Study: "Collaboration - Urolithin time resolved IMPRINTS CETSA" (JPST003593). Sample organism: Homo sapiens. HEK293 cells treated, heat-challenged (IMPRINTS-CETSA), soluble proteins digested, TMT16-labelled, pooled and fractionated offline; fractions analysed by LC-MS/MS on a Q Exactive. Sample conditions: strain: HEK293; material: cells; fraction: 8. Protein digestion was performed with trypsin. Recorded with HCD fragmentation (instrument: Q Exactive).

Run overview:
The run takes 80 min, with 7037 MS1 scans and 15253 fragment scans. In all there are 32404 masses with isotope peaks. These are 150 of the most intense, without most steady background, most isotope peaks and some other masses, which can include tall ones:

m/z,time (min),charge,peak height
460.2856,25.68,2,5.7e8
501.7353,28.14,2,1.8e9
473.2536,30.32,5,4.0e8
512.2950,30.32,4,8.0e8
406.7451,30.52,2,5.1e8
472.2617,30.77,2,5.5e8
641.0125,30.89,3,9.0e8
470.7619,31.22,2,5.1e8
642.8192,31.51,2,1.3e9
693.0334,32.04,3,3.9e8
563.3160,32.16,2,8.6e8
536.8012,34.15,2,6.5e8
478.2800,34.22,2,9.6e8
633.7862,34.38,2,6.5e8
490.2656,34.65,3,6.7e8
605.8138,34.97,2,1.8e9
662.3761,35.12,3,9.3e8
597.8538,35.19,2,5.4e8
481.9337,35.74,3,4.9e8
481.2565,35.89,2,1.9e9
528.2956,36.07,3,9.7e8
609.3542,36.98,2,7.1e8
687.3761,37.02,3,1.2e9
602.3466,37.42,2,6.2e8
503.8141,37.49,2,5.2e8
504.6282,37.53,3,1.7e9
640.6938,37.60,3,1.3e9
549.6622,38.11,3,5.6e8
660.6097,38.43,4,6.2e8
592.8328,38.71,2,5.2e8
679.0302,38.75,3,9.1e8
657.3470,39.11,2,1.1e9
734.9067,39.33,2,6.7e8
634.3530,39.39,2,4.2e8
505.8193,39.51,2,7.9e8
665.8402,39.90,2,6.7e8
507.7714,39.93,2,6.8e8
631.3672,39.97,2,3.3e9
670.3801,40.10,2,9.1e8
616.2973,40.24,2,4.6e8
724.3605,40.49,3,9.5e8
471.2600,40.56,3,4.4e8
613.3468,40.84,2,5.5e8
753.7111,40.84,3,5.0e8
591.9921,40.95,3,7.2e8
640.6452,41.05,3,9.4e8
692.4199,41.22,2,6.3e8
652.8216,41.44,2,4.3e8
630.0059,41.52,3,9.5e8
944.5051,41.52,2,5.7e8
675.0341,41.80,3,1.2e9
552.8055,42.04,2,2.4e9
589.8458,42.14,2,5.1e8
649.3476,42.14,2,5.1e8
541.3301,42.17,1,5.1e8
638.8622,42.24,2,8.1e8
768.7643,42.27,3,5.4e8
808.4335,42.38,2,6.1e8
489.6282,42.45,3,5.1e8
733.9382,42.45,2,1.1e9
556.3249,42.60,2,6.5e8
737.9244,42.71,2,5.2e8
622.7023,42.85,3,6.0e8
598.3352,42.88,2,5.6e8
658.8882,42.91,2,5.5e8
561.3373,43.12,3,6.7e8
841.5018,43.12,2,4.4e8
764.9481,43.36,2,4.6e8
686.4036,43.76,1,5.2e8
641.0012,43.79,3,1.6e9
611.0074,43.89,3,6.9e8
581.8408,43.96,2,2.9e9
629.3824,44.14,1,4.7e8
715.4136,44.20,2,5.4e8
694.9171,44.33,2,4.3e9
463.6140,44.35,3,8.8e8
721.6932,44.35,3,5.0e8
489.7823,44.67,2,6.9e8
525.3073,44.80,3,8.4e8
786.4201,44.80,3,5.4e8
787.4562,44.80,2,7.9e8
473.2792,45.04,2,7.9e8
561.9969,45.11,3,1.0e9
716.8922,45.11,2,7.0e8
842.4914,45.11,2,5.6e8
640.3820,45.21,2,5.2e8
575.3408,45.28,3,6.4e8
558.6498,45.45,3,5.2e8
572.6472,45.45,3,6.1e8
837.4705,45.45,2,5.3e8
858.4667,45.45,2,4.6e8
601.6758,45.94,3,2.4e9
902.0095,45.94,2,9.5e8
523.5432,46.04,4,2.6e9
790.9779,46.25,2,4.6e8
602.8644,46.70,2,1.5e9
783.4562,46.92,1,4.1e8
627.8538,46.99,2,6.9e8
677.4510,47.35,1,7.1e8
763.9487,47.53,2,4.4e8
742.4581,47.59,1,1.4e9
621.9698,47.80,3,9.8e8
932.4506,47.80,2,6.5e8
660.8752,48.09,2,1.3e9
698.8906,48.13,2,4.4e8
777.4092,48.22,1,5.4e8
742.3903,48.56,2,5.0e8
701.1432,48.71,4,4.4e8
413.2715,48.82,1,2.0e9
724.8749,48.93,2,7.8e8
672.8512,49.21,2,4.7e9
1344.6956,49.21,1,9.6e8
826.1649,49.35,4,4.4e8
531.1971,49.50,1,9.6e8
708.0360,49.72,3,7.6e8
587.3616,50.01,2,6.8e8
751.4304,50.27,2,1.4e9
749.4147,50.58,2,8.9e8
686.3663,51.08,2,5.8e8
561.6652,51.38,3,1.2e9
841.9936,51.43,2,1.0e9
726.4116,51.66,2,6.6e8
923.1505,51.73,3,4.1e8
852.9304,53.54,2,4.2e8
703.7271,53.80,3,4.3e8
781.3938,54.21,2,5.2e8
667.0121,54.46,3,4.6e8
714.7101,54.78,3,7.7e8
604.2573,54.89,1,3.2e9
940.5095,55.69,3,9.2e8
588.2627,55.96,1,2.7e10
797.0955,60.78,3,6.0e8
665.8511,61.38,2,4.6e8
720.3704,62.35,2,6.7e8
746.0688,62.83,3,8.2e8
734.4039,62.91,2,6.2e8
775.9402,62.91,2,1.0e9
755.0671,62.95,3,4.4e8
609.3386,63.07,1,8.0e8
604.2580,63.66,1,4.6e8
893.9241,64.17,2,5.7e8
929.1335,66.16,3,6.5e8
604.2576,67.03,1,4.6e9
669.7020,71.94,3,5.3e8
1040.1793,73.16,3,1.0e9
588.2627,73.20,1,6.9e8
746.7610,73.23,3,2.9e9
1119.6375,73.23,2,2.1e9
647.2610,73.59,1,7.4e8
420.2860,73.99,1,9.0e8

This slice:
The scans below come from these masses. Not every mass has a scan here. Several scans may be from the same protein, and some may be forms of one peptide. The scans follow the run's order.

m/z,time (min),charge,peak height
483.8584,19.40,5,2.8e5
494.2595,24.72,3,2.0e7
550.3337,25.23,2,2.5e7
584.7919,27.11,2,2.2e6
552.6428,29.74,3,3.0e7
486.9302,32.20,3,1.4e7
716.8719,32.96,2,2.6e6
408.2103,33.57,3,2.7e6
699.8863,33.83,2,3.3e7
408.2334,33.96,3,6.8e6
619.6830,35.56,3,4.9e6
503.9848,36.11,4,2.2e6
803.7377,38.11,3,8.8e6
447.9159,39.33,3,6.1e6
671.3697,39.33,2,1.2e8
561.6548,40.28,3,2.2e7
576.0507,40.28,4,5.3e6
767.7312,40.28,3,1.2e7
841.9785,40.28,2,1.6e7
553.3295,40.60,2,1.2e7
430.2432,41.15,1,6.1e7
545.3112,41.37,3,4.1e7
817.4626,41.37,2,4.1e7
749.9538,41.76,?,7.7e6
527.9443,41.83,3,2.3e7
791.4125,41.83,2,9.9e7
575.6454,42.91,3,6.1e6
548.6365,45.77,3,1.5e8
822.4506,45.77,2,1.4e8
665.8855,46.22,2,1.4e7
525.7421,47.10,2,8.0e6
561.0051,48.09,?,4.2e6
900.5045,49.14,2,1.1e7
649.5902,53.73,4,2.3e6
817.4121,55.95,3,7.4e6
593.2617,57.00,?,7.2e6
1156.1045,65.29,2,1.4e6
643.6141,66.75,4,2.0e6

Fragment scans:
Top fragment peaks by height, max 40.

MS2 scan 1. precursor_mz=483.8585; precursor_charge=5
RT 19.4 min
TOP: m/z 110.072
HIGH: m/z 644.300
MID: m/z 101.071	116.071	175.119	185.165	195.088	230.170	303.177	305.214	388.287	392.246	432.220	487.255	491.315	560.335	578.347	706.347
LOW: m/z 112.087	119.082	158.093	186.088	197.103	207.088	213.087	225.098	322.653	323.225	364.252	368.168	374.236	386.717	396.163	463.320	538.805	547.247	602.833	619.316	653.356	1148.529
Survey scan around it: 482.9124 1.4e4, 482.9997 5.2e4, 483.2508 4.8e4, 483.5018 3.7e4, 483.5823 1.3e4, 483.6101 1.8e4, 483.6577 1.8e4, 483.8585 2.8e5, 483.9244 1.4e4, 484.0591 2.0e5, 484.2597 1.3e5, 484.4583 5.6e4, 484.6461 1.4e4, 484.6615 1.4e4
Likeliest peptide: [TMTpro]-SVSHGSNHTQK[TMTpro]PDEQR - 0.99
From: Protein PRRC2C (PRRC2C, Q9Y520)
Interpreted peaks: immonium Q = 101.071, immonium H = 110.072, immonium R-NH3 = 112.087, y(1)-NH3 = 158.093, y(1) = 175.119, internal-HG = 195.088, internal-SH-CO = 197.103, internal-SH-H2O = 207.088, internal-PD = 213.087, internal-SH = 225.098, y(2) = 303.177, intact tag = 305.214, y(5)^2 = 322.653, a(1) = 364.252, b(5)^2 = 386.717, b(1) = 392.246, internal-HGSN = 396.163, y(3) = 432.220, a(2) = 463.320, b(7)^2 = 487.255, b(2) = 491.315, y(6)^2 = 538.805, y(4) = 547.247, b(3)-H2O = 560.335, b(3) = 578.347, y(7)^2 = 602.833, y(5) = 644.300, y(8)^2 = 653.356

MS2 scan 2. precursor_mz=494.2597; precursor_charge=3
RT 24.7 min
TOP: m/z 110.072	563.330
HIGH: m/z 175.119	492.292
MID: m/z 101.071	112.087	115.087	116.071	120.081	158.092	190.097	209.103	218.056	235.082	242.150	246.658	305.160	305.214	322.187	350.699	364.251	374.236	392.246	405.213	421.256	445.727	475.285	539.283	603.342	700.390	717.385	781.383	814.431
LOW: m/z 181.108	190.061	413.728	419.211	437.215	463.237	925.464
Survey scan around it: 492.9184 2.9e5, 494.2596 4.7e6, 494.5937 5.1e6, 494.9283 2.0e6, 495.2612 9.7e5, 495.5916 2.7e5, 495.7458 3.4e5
Likeliest peptide: [TMTpro]-SM[Oxidation]QNHAAVFR - 0.99
From: Succinate dehydrogenase [ubiquinone] flavoprotein subunit, mitochondrial (SDHA, P31040)
Interpreted peaks: immonium Q = 101.071, immonium H = 110.072, immonium R-NH3 = 112.087, immonium F = 120.081, y(1)-NH3 = 158.092, y(1) = 175.119, internal-HA-CO = 181.108, internal-HA = 209.103, internal-AAV = 242.150, y(2)-NH3 = 305.160, intact tag = 305.214, y(2) = 322.187, y(6)^2 = 350.699, a(1) = 364.251, b(1) = 392.246, y(3) = 421.256, y(8)-NH3^2 = 463.237, b(2)-CH4SO = 475.285, y(4) = 492.292, b(2) = 539.283, y(5) = 563.330, b(3)-CH4SO = 603.342, y(6) = 700.390, b(4)-CH4SO = 717.385, b(4) = 781.383, y(7) = 814.431, y(8)-NH3 = 925.464

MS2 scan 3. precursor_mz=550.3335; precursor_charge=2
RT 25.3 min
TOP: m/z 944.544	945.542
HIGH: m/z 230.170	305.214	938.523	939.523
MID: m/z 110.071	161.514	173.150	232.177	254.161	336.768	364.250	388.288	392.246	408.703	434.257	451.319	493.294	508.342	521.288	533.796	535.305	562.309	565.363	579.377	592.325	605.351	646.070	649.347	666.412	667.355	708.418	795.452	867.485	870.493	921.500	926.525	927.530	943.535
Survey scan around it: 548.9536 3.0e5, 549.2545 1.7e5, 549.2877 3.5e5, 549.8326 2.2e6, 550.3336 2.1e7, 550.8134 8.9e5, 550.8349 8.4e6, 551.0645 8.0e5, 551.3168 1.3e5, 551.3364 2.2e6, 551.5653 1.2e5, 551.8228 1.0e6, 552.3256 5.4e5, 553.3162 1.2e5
Likeliest peptide: no reliable match

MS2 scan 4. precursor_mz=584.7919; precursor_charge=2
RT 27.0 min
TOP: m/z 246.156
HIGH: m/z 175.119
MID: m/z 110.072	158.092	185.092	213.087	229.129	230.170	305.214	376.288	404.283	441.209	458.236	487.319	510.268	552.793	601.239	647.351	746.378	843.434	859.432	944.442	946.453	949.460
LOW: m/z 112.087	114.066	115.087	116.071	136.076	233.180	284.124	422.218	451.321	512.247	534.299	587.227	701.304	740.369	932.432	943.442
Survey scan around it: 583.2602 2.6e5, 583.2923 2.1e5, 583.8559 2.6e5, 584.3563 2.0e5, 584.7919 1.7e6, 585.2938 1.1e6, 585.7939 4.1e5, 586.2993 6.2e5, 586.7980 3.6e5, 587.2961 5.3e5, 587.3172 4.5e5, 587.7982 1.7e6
Likeliest peptide: [TMTpro]-VM[Oxidation]C[Carbamidomethyl]PDAR - 0.99
From: Progranulin (GRN, P28799)
Interpreted peaks: immonium R-NH3 = 112.087, y(1)-NH3 = 158.092, y(1) = 175.119, internal-PD-CO = 185.092, internal-PD = 213.087, y(2)-NH3 = 229.129, y(2) = 246.156, internal-PDA = 284.124, intact tag = 305.214, a(1) = 376.288, b(1) = 404.283, y(4)-NH3 = 441.209, y(4) = 458.236, b(2)-CH4SO = 487.319, p-CH4SO^2 = 552.793, y(5)-NH3 = 601.239, b(3)-CH4SO = 647.351, y(6)-CH4SO = 701.304, b(5)-CH4SO = 859.432

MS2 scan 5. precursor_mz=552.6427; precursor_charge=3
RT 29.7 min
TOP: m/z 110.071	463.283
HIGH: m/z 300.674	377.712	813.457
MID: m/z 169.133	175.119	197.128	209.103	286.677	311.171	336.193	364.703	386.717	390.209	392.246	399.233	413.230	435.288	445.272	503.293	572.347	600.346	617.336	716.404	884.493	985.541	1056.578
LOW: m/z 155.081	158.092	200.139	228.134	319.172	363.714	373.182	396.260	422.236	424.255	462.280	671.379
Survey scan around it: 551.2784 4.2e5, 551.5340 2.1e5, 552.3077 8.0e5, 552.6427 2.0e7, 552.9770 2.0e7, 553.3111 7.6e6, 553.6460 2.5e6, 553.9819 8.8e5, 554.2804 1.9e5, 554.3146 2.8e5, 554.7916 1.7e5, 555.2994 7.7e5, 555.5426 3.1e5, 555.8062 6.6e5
Likeliest peptide: [TMTpro]-SAHATAPVNIAGSR - 0.99
From: Serine/arginine repetitive matrix protein 2 (SRRM2, Q9UQ35)
Interpreted peaks: immonium H = 110.071, y(1)-NH3 = 158.092, internal-PV-CO = 169.133, y(1) = 175.119, internal-PV = 197.128, internal-NI-CO = 200.139, internal-AH = 209.103, internal-NI = 228.134, b(3)^2 = 300.674, internal-PVN = 311.171, y(3) = 319.172, b(4)^2 = 336.193, y(4)-NH3 = 373.182, b(5)-H2O^2 = 377.712, b(5)^2 = 386.717, y(4) = 390.209, b(1) = 392.246, b(6)-H2O^2 = 413.230, b(6)^2 = 422.236, internal-PVNI = 424.255, a(2) = 435.288, b(2)-H2O = 445.272, b(2) = 463.283, y(5) = 503.293, a(3) = 572.347, b(3) = 600.346, y(6) = 617.336, b(4) = 671.379, y(7) = 716.404, y(8) = 813.457, y(9) = 884.493, y(10) = 985.541, y(11) = 1056.578

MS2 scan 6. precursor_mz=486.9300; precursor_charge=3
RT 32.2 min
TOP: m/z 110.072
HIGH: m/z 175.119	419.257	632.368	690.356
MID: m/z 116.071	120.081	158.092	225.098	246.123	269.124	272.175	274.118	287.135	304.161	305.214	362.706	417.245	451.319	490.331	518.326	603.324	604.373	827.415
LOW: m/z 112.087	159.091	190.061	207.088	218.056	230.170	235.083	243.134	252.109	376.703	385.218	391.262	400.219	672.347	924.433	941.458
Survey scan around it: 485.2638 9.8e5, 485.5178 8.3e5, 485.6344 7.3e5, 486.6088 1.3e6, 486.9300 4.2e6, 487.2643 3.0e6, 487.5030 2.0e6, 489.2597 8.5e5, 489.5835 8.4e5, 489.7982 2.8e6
Likeliest peptide: [TMTpro]-NVNHSWIER - 0.99
From: La-related protein 7 (LARP7, Q4G0J3)
Interpreted peaks: immonium H = 110.072, immonium R-NH3 = 112.087, y(1)-NH3 = 158.092, immonium W = 159.091, y(1) = 175.119, internal-HS-H2O = 207.088, internal-HS = 225.098, internal-IE = 243.134, internal-SW-CO = 246.123, internal-NH = 252.109, internal-SW = 274.118, y(2)-NH3 = 287.135, y(2) = 304.161, intact tag = 305.214, b(4)-NH3^2 = 376.703, b(4)^2 = 385.218, a(1) = 391.262, y(3)-NH3 = 400.219, y(3) = 417.245, b(1) = 419.257, a(2) = 490.331, b(2) = 518.326, y(4) = 603.324, a(3) = 604.373, b(3) = 632.368, y(5)-H2O = 672.347, y(5) = 690.356, y(6) = 827.415, y(7)-NH3 = 924.433, y(7) = 941.458

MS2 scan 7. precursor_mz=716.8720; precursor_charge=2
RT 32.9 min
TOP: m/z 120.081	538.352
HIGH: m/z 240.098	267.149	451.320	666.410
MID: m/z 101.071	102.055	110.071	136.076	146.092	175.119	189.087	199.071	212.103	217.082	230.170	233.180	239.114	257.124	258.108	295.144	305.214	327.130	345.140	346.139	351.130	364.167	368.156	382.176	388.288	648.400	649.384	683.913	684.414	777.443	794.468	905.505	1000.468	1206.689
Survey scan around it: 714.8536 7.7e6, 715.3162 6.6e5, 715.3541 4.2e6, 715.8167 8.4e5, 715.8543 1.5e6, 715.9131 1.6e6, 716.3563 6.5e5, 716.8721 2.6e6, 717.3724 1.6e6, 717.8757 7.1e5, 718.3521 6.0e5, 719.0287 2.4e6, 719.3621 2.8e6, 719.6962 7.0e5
Likeliest peptide: FFSEQQQSK[TMTpro] - 0.99
From: Protein PRRC2C (PRRC2C, Q9Y520)
Interpreted peaks: immonium Q = 101.071, immonium E = 102.055, immonium F = 120.081, internal-SE-CO = 189.087, internal-SE-H2O = 199.071, internal-SE = 217.082, internal-EQ-H2O = 240.098, internal-QQ = 257.124, internal-EQ = 258.108, a(2) = 267.149, b(2) = 295.144, intact tag = 305.214, internal-SEQ-H2O = 327.130, internal-SEQ = 345.140, b(3)-H2O = 364.167, b(3) = 382.176, y(1) = 451.320, y(2) = 538.352, y(3)-H2O = 648.400, y(3)-NH3 = 649.384, y(3) = 666.410, y(4)-NH3 = 777.443, y(4) = 794.468, y(5)-NH3 = 905.505

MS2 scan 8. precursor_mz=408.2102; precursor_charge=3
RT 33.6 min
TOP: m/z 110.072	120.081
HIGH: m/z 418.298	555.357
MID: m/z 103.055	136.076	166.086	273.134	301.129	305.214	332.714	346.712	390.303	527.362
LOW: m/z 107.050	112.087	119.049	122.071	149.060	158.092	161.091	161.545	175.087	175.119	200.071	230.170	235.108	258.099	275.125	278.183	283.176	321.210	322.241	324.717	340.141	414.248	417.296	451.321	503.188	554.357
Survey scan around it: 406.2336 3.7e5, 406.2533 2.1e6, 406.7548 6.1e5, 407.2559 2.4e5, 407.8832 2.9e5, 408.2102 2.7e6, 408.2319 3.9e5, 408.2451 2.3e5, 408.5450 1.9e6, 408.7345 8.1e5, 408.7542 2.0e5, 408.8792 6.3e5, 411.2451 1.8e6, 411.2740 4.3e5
Likeliest peptide: [TMTpro]-LHHYSDF - 0.80
From: U3 small nucleolar RNA-associated protein 18 homolog (UTP18, Q9Y5J1), if the peptide is right
Interpreted peaks: immonium H = 110.072, immonium F = 120.081, immonium Y = 136.076, y(1) = 166.086, internal-HY-CO = 273.134, internal-HH = 275.125, b(2)^2 = 278.183, internal-HY = 301.129, intact tag = 305.214, b(3)^2 = 346.712, a(1) = 390.303, b(1) = 418.298, internal-HYSD = 503.188, a(2) = 527.362, b(2) = 555.357

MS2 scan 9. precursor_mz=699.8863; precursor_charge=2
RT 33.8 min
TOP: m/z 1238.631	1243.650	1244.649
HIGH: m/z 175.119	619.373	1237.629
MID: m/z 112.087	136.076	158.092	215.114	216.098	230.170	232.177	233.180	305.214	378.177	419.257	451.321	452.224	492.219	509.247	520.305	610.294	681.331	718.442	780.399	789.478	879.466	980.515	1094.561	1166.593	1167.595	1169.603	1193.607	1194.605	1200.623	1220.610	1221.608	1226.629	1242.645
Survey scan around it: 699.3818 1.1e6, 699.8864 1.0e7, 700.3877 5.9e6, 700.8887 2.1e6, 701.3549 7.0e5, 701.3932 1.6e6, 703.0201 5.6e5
Likeliest peptide: [TMTpro]-NTVVATGGYGR - 0.99
From: Succinate dehydrogenase [ubiquinone] flavoprotein subunit, mitochondrial (SDHA, P31040)
Interpreted peaks: immonium R-NH3 = 112.087, immonium Y = 136.076, y(1)-NH3 = 158.092, y(1) = 175.119, y(2)-NH3 = 215.114, internal-TGG = 216.098, intact tag = 305.214, y(3)-NH3 = 378.177, b(1) = 419.257, y(4) = 452.224, y(5)-NH3 = 492.219, y(5) = 509.247, b(2) = 520.305, y(6) = 610.294, b(3) = 619.373, y(7) = 681.331, b(4) = 718.442, y(8) = 780.399, b(5) = 789.478, y(9) = 879.466, y(10) = 980.515

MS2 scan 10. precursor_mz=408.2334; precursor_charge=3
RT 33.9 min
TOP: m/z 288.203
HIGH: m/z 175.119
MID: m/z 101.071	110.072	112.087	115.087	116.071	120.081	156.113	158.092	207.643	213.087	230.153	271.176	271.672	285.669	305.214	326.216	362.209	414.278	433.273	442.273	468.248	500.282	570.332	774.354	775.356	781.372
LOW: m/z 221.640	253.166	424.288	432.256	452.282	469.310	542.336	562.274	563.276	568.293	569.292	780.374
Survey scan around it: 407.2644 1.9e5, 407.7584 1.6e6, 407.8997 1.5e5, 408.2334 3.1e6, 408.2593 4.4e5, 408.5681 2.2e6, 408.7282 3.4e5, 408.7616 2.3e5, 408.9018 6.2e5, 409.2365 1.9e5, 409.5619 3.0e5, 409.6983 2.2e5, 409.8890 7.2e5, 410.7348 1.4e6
Likeliest peptide: [TMTpro]-FRDPDLR - 0.95
From: RNA binding protein fox-1 homolog 1 (RBFOX1, Q9NWB1) (or a close relative)
Interpreted peaks: immonium R-NH3 = 112.087, immonium F = 120.081, y(1)-NH3 = 158.092, y(1) = 175.119, internal-DP = 213.087, y(2)-NH3 = 271.176, y(2) = 288.203, intact tag = 305.214, b(3)^2 = 362.209, a(1) = 424.288, b(1) = 452.282, b(5)^2 = 468.248, y(4) = 500.282

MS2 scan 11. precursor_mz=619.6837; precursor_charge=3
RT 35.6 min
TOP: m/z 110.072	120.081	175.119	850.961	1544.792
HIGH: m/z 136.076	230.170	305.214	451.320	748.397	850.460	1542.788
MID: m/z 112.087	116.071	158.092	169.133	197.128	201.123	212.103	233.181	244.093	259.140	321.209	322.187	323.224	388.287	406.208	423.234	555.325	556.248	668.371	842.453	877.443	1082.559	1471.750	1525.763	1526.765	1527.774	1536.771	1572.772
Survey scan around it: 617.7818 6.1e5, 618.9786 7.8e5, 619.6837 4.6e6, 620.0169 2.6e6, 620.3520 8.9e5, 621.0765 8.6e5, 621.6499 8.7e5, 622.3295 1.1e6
Likeliest peptide: [TMTpro]-NK[TMTpro]EEEPVFTR - 0.99
From: Protein PRRC2C (PRRC2C, Q9Y520)
Interpreted peaks: immonium R-NH3 = 112.087, immonium F = 120.081, y(1)-NH3 = 158.092, y(1) = 175.119, y(2)-NH3 = 259.140, intact tag = 305.214, y(3)-NH3 = 406.208, y(3) = 423.234, b(4)^2 = 555.325, b(6)^2 = 668.371, y(6) = 748.397, y(7) = 877.443

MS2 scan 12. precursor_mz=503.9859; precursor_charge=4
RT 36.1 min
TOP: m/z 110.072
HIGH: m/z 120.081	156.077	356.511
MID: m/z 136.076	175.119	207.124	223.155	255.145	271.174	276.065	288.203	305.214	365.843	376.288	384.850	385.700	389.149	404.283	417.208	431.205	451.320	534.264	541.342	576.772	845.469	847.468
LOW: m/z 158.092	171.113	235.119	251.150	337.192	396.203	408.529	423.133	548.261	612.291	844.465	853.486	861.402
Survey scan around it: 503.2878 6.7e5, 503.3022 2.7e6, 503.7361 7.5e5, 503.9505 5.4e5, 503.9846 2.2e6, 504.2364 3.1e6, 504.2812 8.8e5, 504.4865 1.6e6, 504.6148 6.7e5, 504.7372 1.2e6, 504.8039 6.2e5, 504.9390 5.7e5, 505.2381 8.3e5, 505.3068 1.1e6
Likeliest peptide: [TMTpro]-VHC[Carbamidomethyl]C[Carbamidomethyl]PHGAFC[Carbamidomethyl]DLVH - 0.99
From: Progranulin (GRN, P28799)
Interpreted peaks: immonium H = 110.072, immonium F = 120.081, y(1) = 156.077, internal-PH-CO = 207.124, internal-PH = 235.119, y(2) = 255.145, b(2)^2 = 271.174, internal-C[Carbamidomethyl]D = 276.065, intact tag = 305.214, b(6)^3 = 365.843, a(1) = 376.288, b(7)^3 = 384.850, internal-C[Carbamidomethyl]DL = 389.149, b(1) = 404.283, b(8)^3 = 408.529, internal-FC[Carbamidomethyl]D = 423.133, b(4)^2 = 431.205, b(2) = 541.342, b(6)^2 = 548.261, b(7)^2 = 576.772, b(8)^2 = 612.291, b(4) = 861.402

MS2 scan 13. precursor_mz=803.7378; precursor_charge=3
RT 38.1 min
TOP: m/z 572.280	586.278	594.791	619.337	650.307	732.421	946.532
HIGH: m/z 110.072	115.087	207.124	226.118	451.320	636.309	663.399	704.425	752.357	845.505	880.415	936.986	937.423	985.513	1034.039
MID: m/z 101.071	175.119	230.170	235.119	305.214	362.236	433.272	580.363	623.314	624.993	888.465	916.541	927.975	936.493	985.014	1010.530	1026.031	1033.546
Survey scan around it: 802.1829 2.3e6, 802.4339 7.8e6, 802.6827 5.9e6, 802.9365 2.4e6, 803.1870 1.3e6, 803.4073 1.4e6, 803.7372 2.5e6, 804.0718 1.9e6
Likeliest peptide: [TMTpro]-GTC[Carbamidomethyl]EQGPHQVPWM[Oxidation]EK[TMTpro] picked at isotope +1 - 0.98
From: Progranulin (GRN, P28799)
Interpreted peaks: immonium Q = 101.071, immonium H = 110.072, intact tag = 305.214, b(1) = 362.236, y(1) = 451.320, y(2) = 580.363, b(8)^2 = 586.278, y(7)^2 = 619.337, b(3) = 623.314, b(9)^2 = 650.307, y(3)-CH4SO = 663.399, b(4) = 752.357, b(5) = 880.415, y(5)-CH4SO = 946.532, y(5) = 1010.530

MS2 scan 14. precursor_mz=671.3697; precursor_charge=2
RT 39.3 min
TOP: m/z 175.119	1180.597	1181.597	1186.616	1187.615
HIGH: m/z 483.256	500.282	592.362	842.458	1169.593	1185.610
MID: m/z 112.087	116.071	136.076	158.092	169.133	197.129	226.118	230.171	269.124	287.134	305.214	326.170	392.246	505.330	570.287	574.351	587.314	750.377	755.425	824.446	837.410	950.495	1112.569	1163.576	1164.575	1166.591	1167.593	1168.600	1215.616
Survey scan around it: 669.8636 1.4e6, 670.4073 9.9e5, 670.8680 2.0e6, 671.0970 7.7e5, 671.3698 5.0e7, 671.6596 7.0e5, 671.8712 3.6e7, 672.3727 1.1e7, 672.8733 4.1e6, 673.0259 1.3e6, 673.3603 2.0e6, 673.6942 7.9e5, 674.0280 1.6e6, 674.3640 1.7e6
Likeliest peptide: [TMTpro]-SLSYSPVER - 0.99
From: Serine/arginine repetitive matrix protein 2 (SRRM2, Q9UQ35)
Interpreted peaks: immonium R-NH3 = 112.087, immonium Y = 136.076, y(1)-NH3 = 158.092, internal-PV-CO = 169.133, y(1) = 175.119, internal-PV = 197.129, y(2)-NH3 = 287.134, intact tag = 305.214, internal-PVE = 326.170, b(1) = 392.246, y(4)-NH3 = 483.256, y(4) = 500.282, b(2) = 505.330, y(5)-NH3 = 570.287, b(3)-H2O = 574.351, y(5) = 587.314, b(3) = 592.362, y(6) = 750.377, b(4) = 755.425, b(5)-H2O = 824.446, y(7) = 837.410, b(5) = 842.458, y(8) = 950.495

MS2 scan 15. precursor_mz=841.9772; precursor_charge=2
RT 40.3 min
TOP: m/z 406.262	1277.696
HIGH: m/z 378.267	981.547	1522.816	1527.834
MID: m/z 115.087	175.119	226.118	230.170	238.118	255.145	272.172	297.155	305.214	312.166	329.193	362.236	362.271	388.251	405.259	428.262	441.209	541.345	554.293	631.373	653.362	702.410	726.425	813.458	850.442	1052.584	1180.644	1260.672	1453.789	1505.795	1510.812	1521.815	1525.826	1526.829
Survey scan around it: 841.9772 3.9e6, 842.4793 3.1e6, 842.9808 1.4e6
Likeliest peptide: [TMTpro]-TPQAPASANLVGPR - 0.99
From: Serine/arginine repetitive matrix protein 2 (SRRM2, Q9UQ35)
Interpreted peaks: y(1) = 175.119, internal-PQ = 226.118, y(2)-NH3 = 255.145, y(2) = 272.172, internal-PQA = 297.155, intact tag = 305.214, y(3)-NH3 = 312.166, y(3) = 329.193, a(1) = 378.267, b(1) = 406.262, y(4) = 428.262, internal-PASAN = 441.209, y(5) = 541.345, internal-PASANL = 554.293, b(3) = 631.373, b(4) = 702.410, y(7) = 726.425, y(8) = 813.458, y(10) = 981.547, y(11) = 1052.584, y(12) = 1180.644, y(13)-NH3 = 1260.672, y(13) = 1277.696

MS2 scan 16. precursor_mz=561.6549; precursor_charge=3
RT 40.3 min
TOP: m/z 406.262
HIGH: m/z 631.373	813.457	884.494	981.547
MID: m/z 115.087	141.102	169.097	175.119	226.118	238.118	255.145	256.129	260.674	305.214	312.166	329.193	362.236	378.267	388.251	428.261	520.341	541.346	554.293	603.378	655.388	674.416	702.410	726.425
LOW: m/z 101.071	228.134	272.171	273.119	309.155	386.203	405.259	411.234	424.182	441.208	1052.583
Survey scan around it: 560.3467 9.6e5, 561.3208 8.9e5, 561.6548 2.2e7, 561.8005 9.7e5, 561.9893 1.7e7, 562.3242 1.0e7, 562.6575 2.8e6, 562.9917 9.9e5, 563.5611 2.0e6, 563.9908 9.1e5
The same neutral mass as scan 15, in a different charge state and at about the same time. The peaks in common include that scan's y(2), y(3), y(4), y(5), y(7), y(8), y(10) and y(11).
Likeliest peptide: [TMTpro]-TPQAPASANLVGPR - 0.99
From: Serine/arginine repetitive matrix protein 2 (SRRM2, Q9UQ35)
Interpreted peaks: immonium Q = 101.071, internal-AP-CO = 141.102, internal-AP = 169.097, y(1) = 175.119, internal-PQ = 226.118, internal-NL = 228.134, internal-PAS-H2O = 238.118, y(2)-NH3 = 255.145, internal-PAS = 256.129, y(2) = 272.171, internal-SAN = 273.119, intact tag = 305.214, y(3)-NH3 = 312.166, y(3) = 329.193, a(1) = 378.267, internal-SANL = 386.203, b(1) = 406.262, y(4)-NH3 = 411.234, y(4) = 428.261, internal-PASAN = 441.208, y(5) = 541.346, internal-PASANL = 554.293, a(3) = 603.378, b(3) = 631.373, y(6) = 655.388, a(4) = 674.416, b(4) = 702.410, y(7) = 726.425, y(8) = 813.457, y(9) = 884.494, y(10) = 981.547, y(11) = 1052.583

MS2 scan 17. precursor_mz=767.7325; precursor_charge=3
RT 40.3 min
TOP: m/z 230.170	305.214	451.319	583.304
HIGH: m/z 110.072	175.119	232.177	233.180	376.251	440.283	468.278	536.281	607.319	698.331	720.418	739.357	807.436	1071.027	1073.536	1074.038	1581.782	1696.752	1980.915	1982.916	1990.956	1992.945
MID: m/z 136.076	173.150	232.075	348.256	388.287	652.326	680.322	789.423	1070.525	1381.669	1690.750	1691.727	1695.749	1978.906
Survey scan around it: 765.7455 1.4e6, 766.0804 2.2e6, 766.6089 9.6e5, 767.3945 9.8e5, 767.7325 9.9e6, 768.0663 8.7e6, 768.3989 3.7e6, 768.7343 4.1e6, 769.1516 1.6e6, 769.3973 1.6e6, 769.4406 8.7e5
Likeliest peptide: [TMTpro]-AC[Carbamidomethyl]ALSIEESC[Carbamidomethyl]RPGDK[TMTpro] - 0.99
From: Succinate dehydrogenase [ubiquinone] flavoprotein subunit, mitochondrial (SDHA, P31040)
Interpreted peaks: intact tag = 305.214, a(1) = 348.256, b(1) = 376.251, y(1) = 451.319, b(2) = 536.281, b(3) = 607.319, y(4) = 720.418, b(5)-H2O = 789.423, b(5) = 807.436, y(9) = 1381.669

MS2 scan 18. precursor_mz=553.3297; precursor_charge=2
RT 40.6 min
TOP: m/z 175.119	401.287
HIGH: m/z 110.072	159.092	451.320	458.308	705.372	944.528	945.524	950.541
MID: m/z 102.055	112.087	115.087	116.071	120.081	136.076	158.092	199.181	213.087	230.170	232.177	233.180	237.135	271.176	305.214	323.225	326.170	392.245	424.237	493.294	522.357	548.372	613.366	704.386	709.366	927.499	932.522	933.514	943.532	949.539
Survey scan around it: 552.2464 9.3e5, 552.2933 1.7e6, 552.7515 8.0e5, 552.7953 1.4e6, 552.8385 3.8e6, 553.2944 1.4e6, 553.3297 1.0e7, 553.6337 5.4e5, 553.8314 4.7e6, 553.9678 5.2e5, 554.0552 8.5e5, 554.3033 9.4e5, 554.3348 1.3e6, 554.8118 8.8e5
Likeliest peptide: [TMTpro]-STPDLLR - 0.25
From: Cingulin (CGN, Q9P2M7), if the peptide is right
Interpreted peaks: immonium R-NH3 = 112.087, y(1)-NH3 = 158.092, y(1) = 175.119, y(2)-NH3 = 271.176, intact tag = 305.214, internal-PDL = 326.170, b(1) = 392.245, y(3) = 401.287, b(2) = 493.294, y(5) = 613.366, b(4) = 705.372

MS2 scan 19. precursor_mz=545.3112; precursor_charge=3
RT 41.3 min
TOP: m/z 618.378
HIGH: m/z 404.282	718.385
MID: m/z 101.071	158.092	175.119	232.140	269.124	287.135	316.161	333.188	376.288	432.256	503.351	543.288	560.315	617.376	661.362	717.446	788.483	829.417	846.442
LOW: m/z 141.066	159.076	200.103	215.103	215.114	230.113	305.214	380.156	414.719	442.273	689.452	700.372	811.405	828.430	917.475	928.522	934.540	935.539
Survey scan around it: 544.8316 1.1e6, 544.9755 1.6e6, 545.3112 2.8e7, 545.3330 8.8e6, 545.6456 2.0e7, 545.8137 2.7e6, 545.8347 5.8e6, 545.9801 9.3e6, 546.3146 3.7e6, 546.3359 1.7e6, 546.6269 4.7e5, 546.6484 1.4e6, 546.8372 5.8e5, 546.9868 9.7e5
Likeliest peptide: [TMTpro]-VVDVAQGTQVTGR - 0.99
From: Proliferation-associated protein 2G4 (PA2G4, Q9UQ80)
Interpreted peaks: immonium Q = 101.071, internal-GT-H2O = 141.066, y(1)-NH3 = 158.092, internal-GT = 159.076, y(1) = 175.119, internal-AQ = 200.103, internal-VD = 215.103, y(2)-NH3 = 215.114, internal-TQ = 230.113, y(2) = 232.140, internal-QGT-H2O = 269.124, internal-QGT = 287.135, intact tag = 305.214, y(3)-NH3 = 316.161, y(3) = 333.188, a(1) = 376.288, b(1) = 404.282, y(8)-H2O^2 = 414.719, y(4) = 432.256, b(2) = 503.351, y(5)-NH3 = 543.288, y(5) = 560.315, b(3) = 618.378, y(6) = 661.362, a(4) = 689.452, y(7)-H2O = 700.372, b(4) = 717.446, y(7) = 718.385, b(5) = 788.483, y(8)-H2O = 828.430, y(8)-NH3 = 829.417, y(8) = 846.442, y(9) = 917.475

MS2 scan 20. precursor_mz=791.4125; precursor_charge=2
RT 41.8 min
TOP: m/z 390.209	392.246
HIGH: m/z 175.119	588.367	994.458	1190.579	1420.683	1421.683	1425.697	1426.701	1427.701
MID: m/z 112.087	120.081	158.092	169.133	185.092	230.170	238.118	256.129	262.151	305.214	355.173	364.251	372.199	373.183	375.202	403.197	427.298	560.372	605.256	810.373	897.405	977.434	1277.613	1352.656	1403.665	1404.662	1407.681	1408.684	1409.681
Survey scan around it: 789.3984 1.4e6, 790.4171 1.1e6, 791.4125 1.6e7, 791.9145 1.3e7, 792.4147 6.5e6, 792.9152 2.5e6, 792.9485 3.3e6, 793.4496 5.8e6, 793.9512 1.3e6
Likeliest peptide: [TMTpro]-SPVPSAFSDQSR - 0.99
From: Serine/arginine repetitive matrix protein 2 (SRRM2, Q9UQ35)
Interpreted peaks: immonium R-NH3 = 112.087, immonium F = 120.081, y(1)-NH3 = 158.092, y(1) = 175.119, internal-PS = 185.092, internal-PSA-H2O = 238.118, internal-PSA = 256.129, y(2) = 262.151, intact tag = 305.214, a(1) = 364.251, y(3)-H2O = 372.199, y(3)-NH3 = 373.183, y(3) = 390.209, b(1) = 392.246, internal-PSAF = 403.197, a(3) = 560.372, b(3) = 588.367, internal-PSAFSD = 605.256, y(7) = 810.373, y(8) = 897.405, y(9)-NH3 = 977.434, y(9) = 994.458, y(11) = 1190.579

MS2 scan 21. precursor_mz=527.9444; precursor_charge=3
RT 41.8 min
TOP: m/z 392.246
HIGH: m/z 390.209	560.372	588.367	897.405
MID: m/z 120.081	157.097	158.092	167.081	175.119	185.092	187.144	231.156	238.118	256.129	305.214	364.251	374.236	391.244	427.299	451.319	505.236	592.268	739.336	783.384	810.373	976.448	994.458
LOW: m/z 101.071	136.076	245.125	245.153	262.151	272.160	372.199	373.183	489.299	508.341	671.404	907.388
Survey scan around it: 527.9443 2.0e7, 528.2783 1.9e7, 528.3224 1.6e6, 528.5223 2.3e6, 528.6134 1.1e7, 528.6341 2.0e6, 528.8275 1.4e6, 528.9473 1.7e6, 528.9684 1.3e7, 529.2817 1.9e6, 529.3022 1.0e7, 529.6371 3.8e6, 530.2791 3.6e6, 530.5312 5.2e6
The same neutral mass as scan 20, in a different charge state and at about the same time. Shared peaks include scan 20's b(1), b(3), y(1), y(2), y(3), y(7), y(8) and y(9).
Likeliest peptide: [TMTpro]-SPVPSAFSDQSR - 0.99
From: Serine/arginine repetitive matrix protein 2 (SRRM2, Q9UQ35)
Interpreted peaks: immonium Q = 101.071, immonium F = 120.081, internal-PS-CO = 157.097, y(1)-NH3 = 158.092, internal-PS-H2O = 167.081, y(1) = 175.119, internal-PS = 185.092, internal-PSA-H2O = 238.118, y(2)-NH3 = 245.125, internal-PSA = 256.129, y(2) = 262.151, intact tag = 305.214, a(1) = 364.251, y(3)-H2O = 372.199, y(3)-NH3 = 373.183, y(3) = 390.209, b(1) = 392.246, b(2) = 489.299, y(4) = 505.236, a(3) = 560.372, b(3) = 588.367, y(5) = 592.268, y(6) = 739.336, y(7) = 810.373, y(8) = 897.405, y(9)-H2O = 976.448, y(9) = 994.458

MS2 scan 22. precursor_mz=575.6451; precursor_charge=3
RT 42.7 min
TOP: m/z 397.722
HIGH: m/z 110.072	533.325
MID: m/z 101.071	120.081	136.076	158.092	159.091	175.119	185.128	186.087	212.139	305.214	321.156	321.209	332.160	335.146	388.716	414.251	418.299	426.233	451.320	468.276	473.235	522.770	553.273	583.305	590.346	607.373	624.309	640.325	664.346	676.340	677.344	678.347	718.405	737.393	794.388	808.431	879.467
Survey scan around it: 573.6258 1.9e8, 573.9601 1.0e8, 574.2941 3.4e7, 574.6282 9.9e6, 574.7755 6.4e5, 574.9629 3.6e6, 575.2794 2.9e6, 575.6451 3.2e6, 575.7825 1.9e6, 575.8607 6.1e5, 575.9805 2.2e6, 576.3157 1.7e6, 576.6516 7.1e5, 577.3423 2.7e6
Likeliest peptide: [TMTpro]-LN[Deamidated]GQQAALASQYR - 0.99
From: Protein PRRC2C (PRRC2C, Q9Y520)
Interpreted peaks: immonium Q = 101.071, immonium Y = 136.076, y(1)-NH3 = 158.092, y(1) = 175.119, intact tag = 305.214, y(2)-NH3 = 321.156, b(1) = 418.299, b(2) = 533.325, y(4) = 553.273, b(3) = 590.346, y(5) = 624.309, b(4) = 718.405, y(6) = 737.393, y(7) = 808.431, y(8) = 879.467

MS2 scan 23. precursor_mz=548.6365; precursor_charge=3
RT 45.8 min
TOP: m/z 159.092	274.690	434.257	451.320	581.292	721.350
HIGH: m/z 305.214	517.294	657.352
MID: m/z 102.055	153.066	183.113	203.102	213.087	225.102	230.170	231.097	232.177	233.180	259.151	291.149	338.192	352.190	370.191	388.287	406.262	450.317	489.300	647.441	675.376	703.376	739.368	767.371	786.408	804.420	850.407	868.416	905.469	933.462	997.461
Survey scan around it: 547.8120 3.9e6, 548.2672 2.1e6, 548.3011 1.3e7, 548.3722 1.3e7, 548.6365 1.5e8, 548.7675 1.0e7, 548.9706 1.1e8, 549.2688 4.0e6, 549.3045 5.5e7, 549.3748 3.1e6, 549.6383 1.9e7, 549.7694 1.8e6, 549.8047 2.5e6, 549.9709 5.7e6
Likeliest peptide: [TMTpro]-EM[Oxidation]WTEVPK[TMTpro] - 0.99
From: Small nuclear ribonucleoprotein Sm D2 (SNRPD2, P62316)
Interpreted peaks: immonium E = 102.055, immonium W = 159.092, internal-TE-CO = 203.102, internal-TE-H2O = 213.087, internal-TE = 231.097, y(2)^2 = 274.690, intact tag = 305.214, a(1) = 406.262, b(1) = 434.257, y(1) = 451.320, b(2)-CH4SO = 517.294, b(2) = 581.292, y(3) = 647.441, b(3)-CH4SO = 703.376, b(3) = 767.371, b(4)-CH4SO = 804.420, b(4)-H2O = 850.407, b(4) = 868.416, b(5)-CH4SO = 933.462, b(5) = 997.461

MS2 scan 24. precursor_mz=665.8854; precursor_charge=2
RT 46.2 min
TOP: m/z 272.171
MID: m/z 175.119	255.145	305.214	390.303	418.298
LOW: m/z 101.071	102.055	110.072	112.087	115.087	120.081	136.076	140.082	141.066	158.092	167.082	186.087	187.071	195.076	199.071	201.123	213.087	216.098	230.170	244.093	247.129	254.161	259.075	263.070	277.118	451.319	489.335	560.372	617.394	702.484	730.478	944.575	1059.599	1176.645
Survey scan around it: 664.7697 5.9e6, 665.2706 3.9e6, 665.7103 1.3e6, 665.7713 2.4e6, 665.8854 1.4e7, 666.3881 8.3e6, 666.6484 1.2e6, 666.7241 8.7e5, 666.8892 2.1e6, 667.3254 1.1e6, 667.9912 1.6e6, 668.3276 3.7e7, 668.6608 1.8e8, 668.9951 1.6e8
Likeliest peptide: [TMTpro]-IAAGLVDDPR - 0.99
From: Heat shock protein 75 kDa, mitochondrial (TRAP1, Q12931)
Interpreted peaks: immonium R-NH3 = 112.087, y(1)-NH3 = 158.092, y(1) = 175.119, internal-DP = 213.087, y(2)-H2O = 254.161, y(2)-NH3 = 255.145, y(2) = 272.171, intact tag = 305.214, a(1) = 390.303, b(1) = 418.298, b(2) = 489.335, b(3) = 560.372, b(4) = 617.394, a(5) = 702.484, b(5) = 730.478, b(7) = 944.575, b(8) = 1059.599

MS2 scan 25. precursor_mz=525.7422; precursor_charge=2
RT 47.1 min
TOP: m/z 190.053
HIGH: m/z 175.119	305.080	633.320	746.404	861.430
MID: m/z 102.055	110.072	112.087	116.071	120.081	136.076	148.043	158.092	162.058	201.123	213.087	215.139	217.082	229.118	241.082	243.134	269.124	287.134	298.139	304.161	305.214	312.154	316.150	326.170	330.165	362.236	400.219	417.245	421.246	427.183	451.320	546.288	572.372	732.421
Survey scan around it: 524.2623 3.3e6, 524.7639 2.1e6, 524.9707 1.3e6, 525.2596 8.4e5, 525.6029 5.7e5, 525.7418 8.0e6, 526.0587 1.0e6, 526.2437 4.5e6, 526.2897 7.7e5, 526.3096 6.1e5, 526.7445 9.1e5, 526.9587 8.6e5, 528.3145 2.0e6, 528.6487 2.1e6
Likeliest peptide: [Acetyl]-M[Oxidation]DLSELER - 0.99
From: Ribonuclease H2 subunit A (RNASEH2A, O75792)
Interpreted peaks: immonium E = 102.055, immonium R-NH3 = 112.087, y(1)-NH3 = 158.092, a(1) = 162.058, y(1) = 175.119, b(1) = 190.053, internal-LS = 201.123, internal-EL-CO = 215.139, internal-SE = 217.082, internal-DL = 229.118, b(2)-CH4SO = 241.082, internal-EL = 243.134, y(2)-NH3 = 287.134, internal-DLS-H2O = 298.139, y(2) = 304.161, b(2) = 305.080, internal-LSE-H2O = 312.154, internal-DLS = 316.150, internal-LSE = 330.165, y(3)-NH3 = 400.219, y(3) = 417.245, y(4) = 546.288, y(5) = 633.320, y(6) = 746.404, y(7) = 861.430

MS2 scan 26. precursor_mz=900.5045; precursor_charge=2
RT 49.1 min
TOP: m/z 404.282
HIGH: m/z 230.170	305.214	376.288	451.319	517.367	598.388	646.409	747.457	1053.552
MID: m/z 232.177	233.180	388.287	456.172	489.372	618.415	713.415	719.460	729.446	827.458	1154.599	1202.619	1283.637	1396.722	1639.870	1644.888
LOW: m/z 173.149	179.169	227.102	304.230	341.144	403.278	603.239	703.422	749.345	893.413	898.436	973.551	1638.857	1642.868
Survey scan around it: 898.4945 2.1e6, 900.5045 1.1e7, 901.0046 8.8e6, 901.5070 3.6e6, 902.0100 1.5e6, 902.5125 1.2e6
Likeliest peptide: [TMTpro]-VIETPENDFK[TMTpro] - 0.99
From: Nuclear speckle splicing regulatory protein 1 (NSRP1, Q9H0G5)
Interpreted peaks: internal-PE = 227.102, intact tag = 305.214, internal-PEN = 341.144, a(1) = 376.288, b(1) = 404.282, y(1) = 451.319, internal-PEND = 456.172, a(2) = 489.372, b(2) = 517.367, y(2) = 598.388, internal-PENDF = 603.239, a(3) = 618.415, b(3) = 646.409, y(3) = 713.415, a(4) = 719.460, b(4)-H2O = 729.446, b(4) = 747.457, y(4) = 827.458, b(6) = 973.551, y(6) = 1053.552, y(7) = 1154.599, b(8) = 1202.619, y(8) = 1283.637, y(9) = 1396.722

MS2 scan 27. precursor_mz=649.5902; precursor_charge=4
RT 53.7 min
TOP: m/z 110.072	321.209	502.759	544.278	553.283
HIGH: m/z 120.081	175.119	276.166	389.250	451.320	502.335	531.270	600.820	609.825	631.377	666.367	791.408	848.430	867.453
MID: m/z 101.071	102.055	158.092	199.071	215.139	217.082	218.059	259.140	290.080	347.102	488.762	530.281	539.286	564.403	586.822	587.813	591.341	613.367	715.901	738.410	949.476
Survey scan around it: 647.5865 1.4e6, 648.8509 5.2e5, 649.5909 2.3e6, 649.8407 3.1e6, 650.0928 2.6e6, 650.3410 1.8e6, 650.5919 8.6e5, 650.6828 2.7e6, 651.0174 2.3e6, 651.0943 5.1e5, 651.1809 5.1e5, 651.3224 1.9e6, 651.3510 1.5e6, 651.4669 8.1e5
Likeliest peptide: [TMTpro]-SAQFEHTLLVTDTGC[Carbamidomethyl]EILTR - 0.99
From: Methionine aminopeptidase 1 (METAP1, P53582)
Interpreted peaks: immonium Q = 101.071, immonium E = 102.055, immonium H = 110.072, immonium F = 120.081, y(1)-NH3 = 158.092, y(1) = 175.119, internal-TD-H2O = 199.071, internal-TL = 215.139, internal-TD = 217.082, internal-GC[Carbamidomethyl] = 218.059, y(2)-NH3 = 259.140, y(2) = 276.166, internal-C[Carbamidomethyl]E = 290.080, internal-GC[Carbamidomethyl]E = 347.102, y(3) = 389.250, y(4) = 502.335, b(6)^2 = 502.759, b(7)-H2O^2 = 544.278, b(7)^2 = 553.283, b(3) = 591.341, b(8)-H2O^2 = 600.820, b(8)^2 = 609.825, y(5)-H2O = 613.367, y(5) = 631.377, b(9)^2 = 666.367, b(10)^2 = 715.901, b(4) = 738.410, y(6) = 791.408, y(7) = 848.430, b(5) = 867.453, y(8) = 949.476

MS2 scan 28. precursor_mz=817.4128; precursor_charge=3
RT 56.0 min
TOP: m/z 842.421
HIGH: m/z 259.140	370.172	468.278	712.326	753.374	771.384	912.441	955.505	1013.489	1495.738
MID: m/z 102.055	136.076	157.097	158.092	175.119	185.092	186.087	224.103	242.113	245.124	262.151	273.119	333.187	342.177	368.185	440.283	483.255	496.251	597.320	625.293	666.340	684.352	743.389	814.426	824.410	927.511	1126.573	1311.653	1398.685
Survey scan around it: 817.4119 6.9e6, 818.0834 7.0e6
Likeliest peptide: [TMTpro]-YESSALPSGQLTSLSEYASR - 0.99
From: Heat shock protein 75 kDa, mitochondrial (TRAP1, Q12931)
Interpreted peaks: immonium E = 102.055, immonium Y = 136.076, internal-PS-CO = 157.097, y(1)-NH3 = 158.092, y(1) = 175.119, internal-PS = 185.092, internal-GQ = 186.087, internal-PSG-H2O = 224.103, internal-PSG = 242.113, y(2)-NH3 = 245.124, y(2) = 262.151, internal-SGQ = 273.119, y(3) = 333.187, internal-PSGQ = 370.172, a(1) = 440.283, b(1) = 468.278, internal-PSGQL = 483.255, y(4) = 496.251, b(2) = 597.320, y(5) = 625.293, b(3)-H2O = 666.340, b(3) = 684.352, y(6) = 712.326, a(4) = 743.389, b(4)-H2O = 753.374, b(4) = 771.384, a(5) = 814.426, b(5)-H2O = 824.410, b(5) = 842.421, y(8) = 912.441, a(6) = 927.511, b(6) = 955.505, y(9) = 1013.489, y(10) = 1126.573, y(12) = 1311.653, y(13) = 1398.685, y(14) = 1495.738

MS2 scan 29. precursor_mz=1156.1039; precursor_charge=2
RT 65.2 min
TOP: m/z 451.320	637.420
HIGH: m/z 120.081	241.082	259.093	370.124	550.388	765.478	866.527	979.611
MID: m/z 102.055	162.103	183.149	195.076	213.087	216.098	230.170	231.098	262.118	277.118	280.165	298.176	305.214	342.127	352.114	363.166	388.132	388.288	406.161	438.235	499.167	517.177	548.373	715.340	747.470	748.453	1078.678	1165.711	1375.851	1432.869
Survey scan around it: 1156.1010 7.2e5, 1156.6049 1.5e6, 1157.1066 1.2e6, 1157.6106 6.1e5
Likeliest peptide: EEEEFNTGPLSVLTQSVK[TMTpro] - 0.99
From: Small nuclear ribonucleoprotein Sm D2 (SNRPD2, P62316)
Interpreted peaks: a(1) = 102.055, immonium F = 120.081, internal-NT = 216.098, a(2) = 231.098, b(2)-H2O = 241.082, b(2) = 259.093, internal-FN = 262.118, internal-EF = 277.118, internal-PLS-H2O = 280.165, internal-PLS = 298.176, intact tag = 305.214, internal-FNT = 363.166, b(3)-H2O = 370.124, b(3) = 388.132, internal-EEF = 406.161, y(1) = 451.320, b(4)-H2O = 499.167, b(4) = 517.177, y(2) = 550.388, y(3) = 637.420, y(4)-H2O = 747.470, y(4)-NH3 = 748.453, y(4) = 765.478, y(5) = 866.527, y(6) = 979.611, y(7) = 1078.678, y(8) = 1165.711, y(10) = 1375.851, y(11) = 1432.869

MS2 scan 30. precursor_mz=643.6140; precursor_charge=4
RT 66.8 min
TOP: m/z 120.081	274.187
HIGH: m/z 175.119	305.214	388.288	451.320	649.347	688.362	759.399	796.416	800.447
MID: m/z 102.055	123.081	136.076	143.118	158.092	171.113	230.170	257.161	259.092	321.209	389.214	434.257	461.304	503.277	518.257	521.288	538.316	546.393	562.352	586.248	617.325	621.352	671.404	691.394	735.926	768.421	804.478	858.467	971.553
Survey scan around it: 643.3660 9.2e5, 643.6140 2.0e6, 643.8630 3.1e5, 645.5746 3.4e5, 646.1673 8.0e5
Likeliest peptide: [TMTpro]-ESQFLK[TMTpro]EELVAAVEDVR picked at isotope +1 - 0.99
From: Catenin alpha-1 (CTNNA1, P35221)
Interpreted peaks: immonium E = 102.055, immonium F = 120.081, internal-VA-CO = 143.118, y(1)-NH3 = 158.092, internal-VA = 171.113, y(1) = 175.119, y(2)-NH3 = 257.161, internal-EE = 259.092, y(2) = 274.187, intact tag = 305.214, y(3) = 389.214, b(1) = 434.257, b(2)-H2O = 503.277, y(4) = 518.257, b(2) = 521.288, internal-LK[TMTpro] = 546.393, internal-K[TMTpro]E = 562.352, y(5) = 617.325, a(3) = 621.352, b(3) = 649.347, b(6)^2 = 671.404, y(6) = 688.362, internal-K[TMTpro]EE = 691.394, b(7)^2 = 735.926, y(7) = 759.399, a(4) = 768.421, b(4) = 796.416, b(8)^2 = 800.447, internal-LK[TMTpro]EE = 804.478, y(8) = 858.467, y(9) = 971.553

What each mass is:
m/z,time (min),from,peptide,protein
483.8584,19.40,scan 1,[TMTpro]-SVSHGSNHTQK[TMTpro]PDEQR,PRRC2C
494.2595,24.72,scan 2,[TMTpro]-SM[Oxidation]QNHAAVFR,SDHA
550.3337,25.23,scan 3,not assigned,-
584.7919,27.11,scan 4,[TMTpro]-VM[Oxidation]C[Carbamidomethyl]PDAR,GRN
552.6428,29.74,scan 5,[TMTpro]-SAHATAPVNIAGSR,SRRM2
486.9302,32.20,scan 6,[TMTpro]-NVNHSWIER,LARP7
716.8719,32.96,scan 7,FFSEQQQSK[TMTpro],PRRC2C
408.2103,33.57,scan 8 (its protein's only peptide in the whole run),[TMTpro]-LHHYSDF (uncertain),"UTP18, if the peptide is right (rests on one peptide)"
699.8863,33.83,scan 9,[TMTpro]-NTVVATGGYGR,SDHA
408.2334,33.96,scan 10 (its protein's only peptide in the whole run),[TMTpro]-FRDPDLR,RBFOX1 (or a close relative) (rests on one peptide)
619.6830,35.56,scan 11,[TMTpro]-NK[TMTpro]EEEPVFTR,PRRC2C
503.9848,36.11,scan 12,[TMTpro]-VHC[Carbamidomethyl]C[Carbamidomethyl]PHGAFC[Carbamidomethyl]DLVH,GRN
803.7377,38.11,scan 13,[TMTpro]-GTC[Carbamidomethyl]EQGPHQVPWM[Oxidation]EK[TMTpro] picked at isotope +1,GRN
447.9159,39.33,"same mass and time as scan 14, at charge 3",[TMTpro]-SLSYSPVER,SRRM2
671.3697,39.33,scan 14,[TMTpro]-SLSYSPVER,SRRM2
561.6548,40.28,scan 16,[TMTpro]-TPQAPASANLVGPR,SRRM2
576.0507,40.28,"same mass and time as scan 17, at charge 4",[TMTpro]-AC[Carbamidomethyl]ALSIEESC[Carbamidomethyl]RPGDK[TMTpro],SDHA
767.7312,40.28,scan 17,[TMTpro]-AC[Carbamidomethyl]ALSIEESC[Carbamidomethyl]RPGDK[TMTpro],SDHA
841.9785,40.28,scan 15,[TMTpro]-TPQAPASANLVGPR,SRRM2
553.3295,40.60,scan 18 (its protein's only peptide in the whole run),[TMTpro]-STPDLLR (only a guess),"CGN, if the peptide is right (rests on one peptide)"
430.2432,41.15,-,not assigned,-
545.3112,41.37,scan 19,[TMTpro]-VVDVAQGTQVTGR,PA2G4
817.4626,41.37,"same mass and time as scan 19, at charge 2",[TMTpro]-VVDVAQGTQVTGR,PA2G4
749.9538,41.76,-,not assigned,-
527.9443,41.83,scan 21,[TMTpro]-SPVPSAFSDQSR,SRRM2
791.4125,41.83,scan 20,[TMTpro]-SPVPSAFSDQSR,SRRM2
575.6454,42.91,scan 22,[TMTpro]-LN[Deamidated]GQQAALASQYR,PRRC2C
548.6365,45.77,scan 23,[TMTpro]-EM[Oxidation]WTEVPK[TMTpro],SNRPD2
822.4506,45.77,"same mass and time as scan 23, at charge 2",[TMTpro]-EM[Oxidation]WTEVPK[TMTpro],SNRPD2
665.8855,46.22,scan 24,[TMTpro]-IAAGLVDDPR,TRAP1
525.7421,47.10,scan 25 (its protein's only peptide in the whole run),[Acetyl]-M[Oxidation]DLSELER,RNASEH2A (rests on one peptide)
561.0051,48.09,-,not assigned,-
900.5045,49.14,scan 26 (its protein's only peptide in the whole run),[TMTpro]-VIETPENDFK[TMTpro],NSRP1 (rests on one peptide)
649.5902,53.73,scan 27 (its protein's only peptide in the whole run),[TMTpro]-SAQFEHTLLVTDTGC[Carbamidomethyl]EILTR,METAP1 (rests on one peptide)
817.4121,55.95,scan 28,[TMTpro]-YESSALPSGQLTSLSEYASR,TRAP1
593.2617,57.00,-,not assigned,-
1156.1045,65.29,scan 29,EEEEFNTGPLSVLTQSVK[TMTpro],SNRPD2
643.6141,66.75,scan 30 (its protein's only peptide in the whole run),[TMTpro]-ESQFLK[TMTpro]EELVAAVEDVR picked at isotope +1,CTNNA1 (rests on one peptide)

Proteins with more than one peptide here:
- Scans 1, 7, 11 and 22: 4 peptides of Protein PRRC2C (PRRC2C, Q9Y520). These scans cover residues 230-242, 621-630, 924-939 and 2824-2832 of its 2896 residues.
- Scans 2, 9 and 17: 3 peptides of Succinate dehydrogenase [ubiquinone] flavoprotein subunit, mitochondrial (SDHA, P31040). These scans cover residues 251-261, 466-480 and 518-527 of its 664 residues.
- Scans 4, 12 and 13: 3 peptides of Progranulin (GRN, P28799). These scans cover residues 162-175, 206-212 and 333-347 of its 593 residues.
- Scans 5, 14, 15, 16, 20 and 21: 4 peptides of Serine/arginine repetitive matrix protein 2 (SRRM2, Q9UQ35). These scans cover residues 2329-2356, 2449-2460 and 2690-2698 of its 2752 residues.
- Scans 23 and 29: 2 peptides of Small nuclear ribonucleoprotein Sm D2 (SNRPD2, P62316). These scans cover residues 20-37 and 72-79 of its 118 residues.
- Scans 24 and 28: 2 peptides of Heat shock protein 75 kDa, mitochondrial (TRAP1, Q12931). These scans cover residues 470-489 and 678-687 of its 704 residues.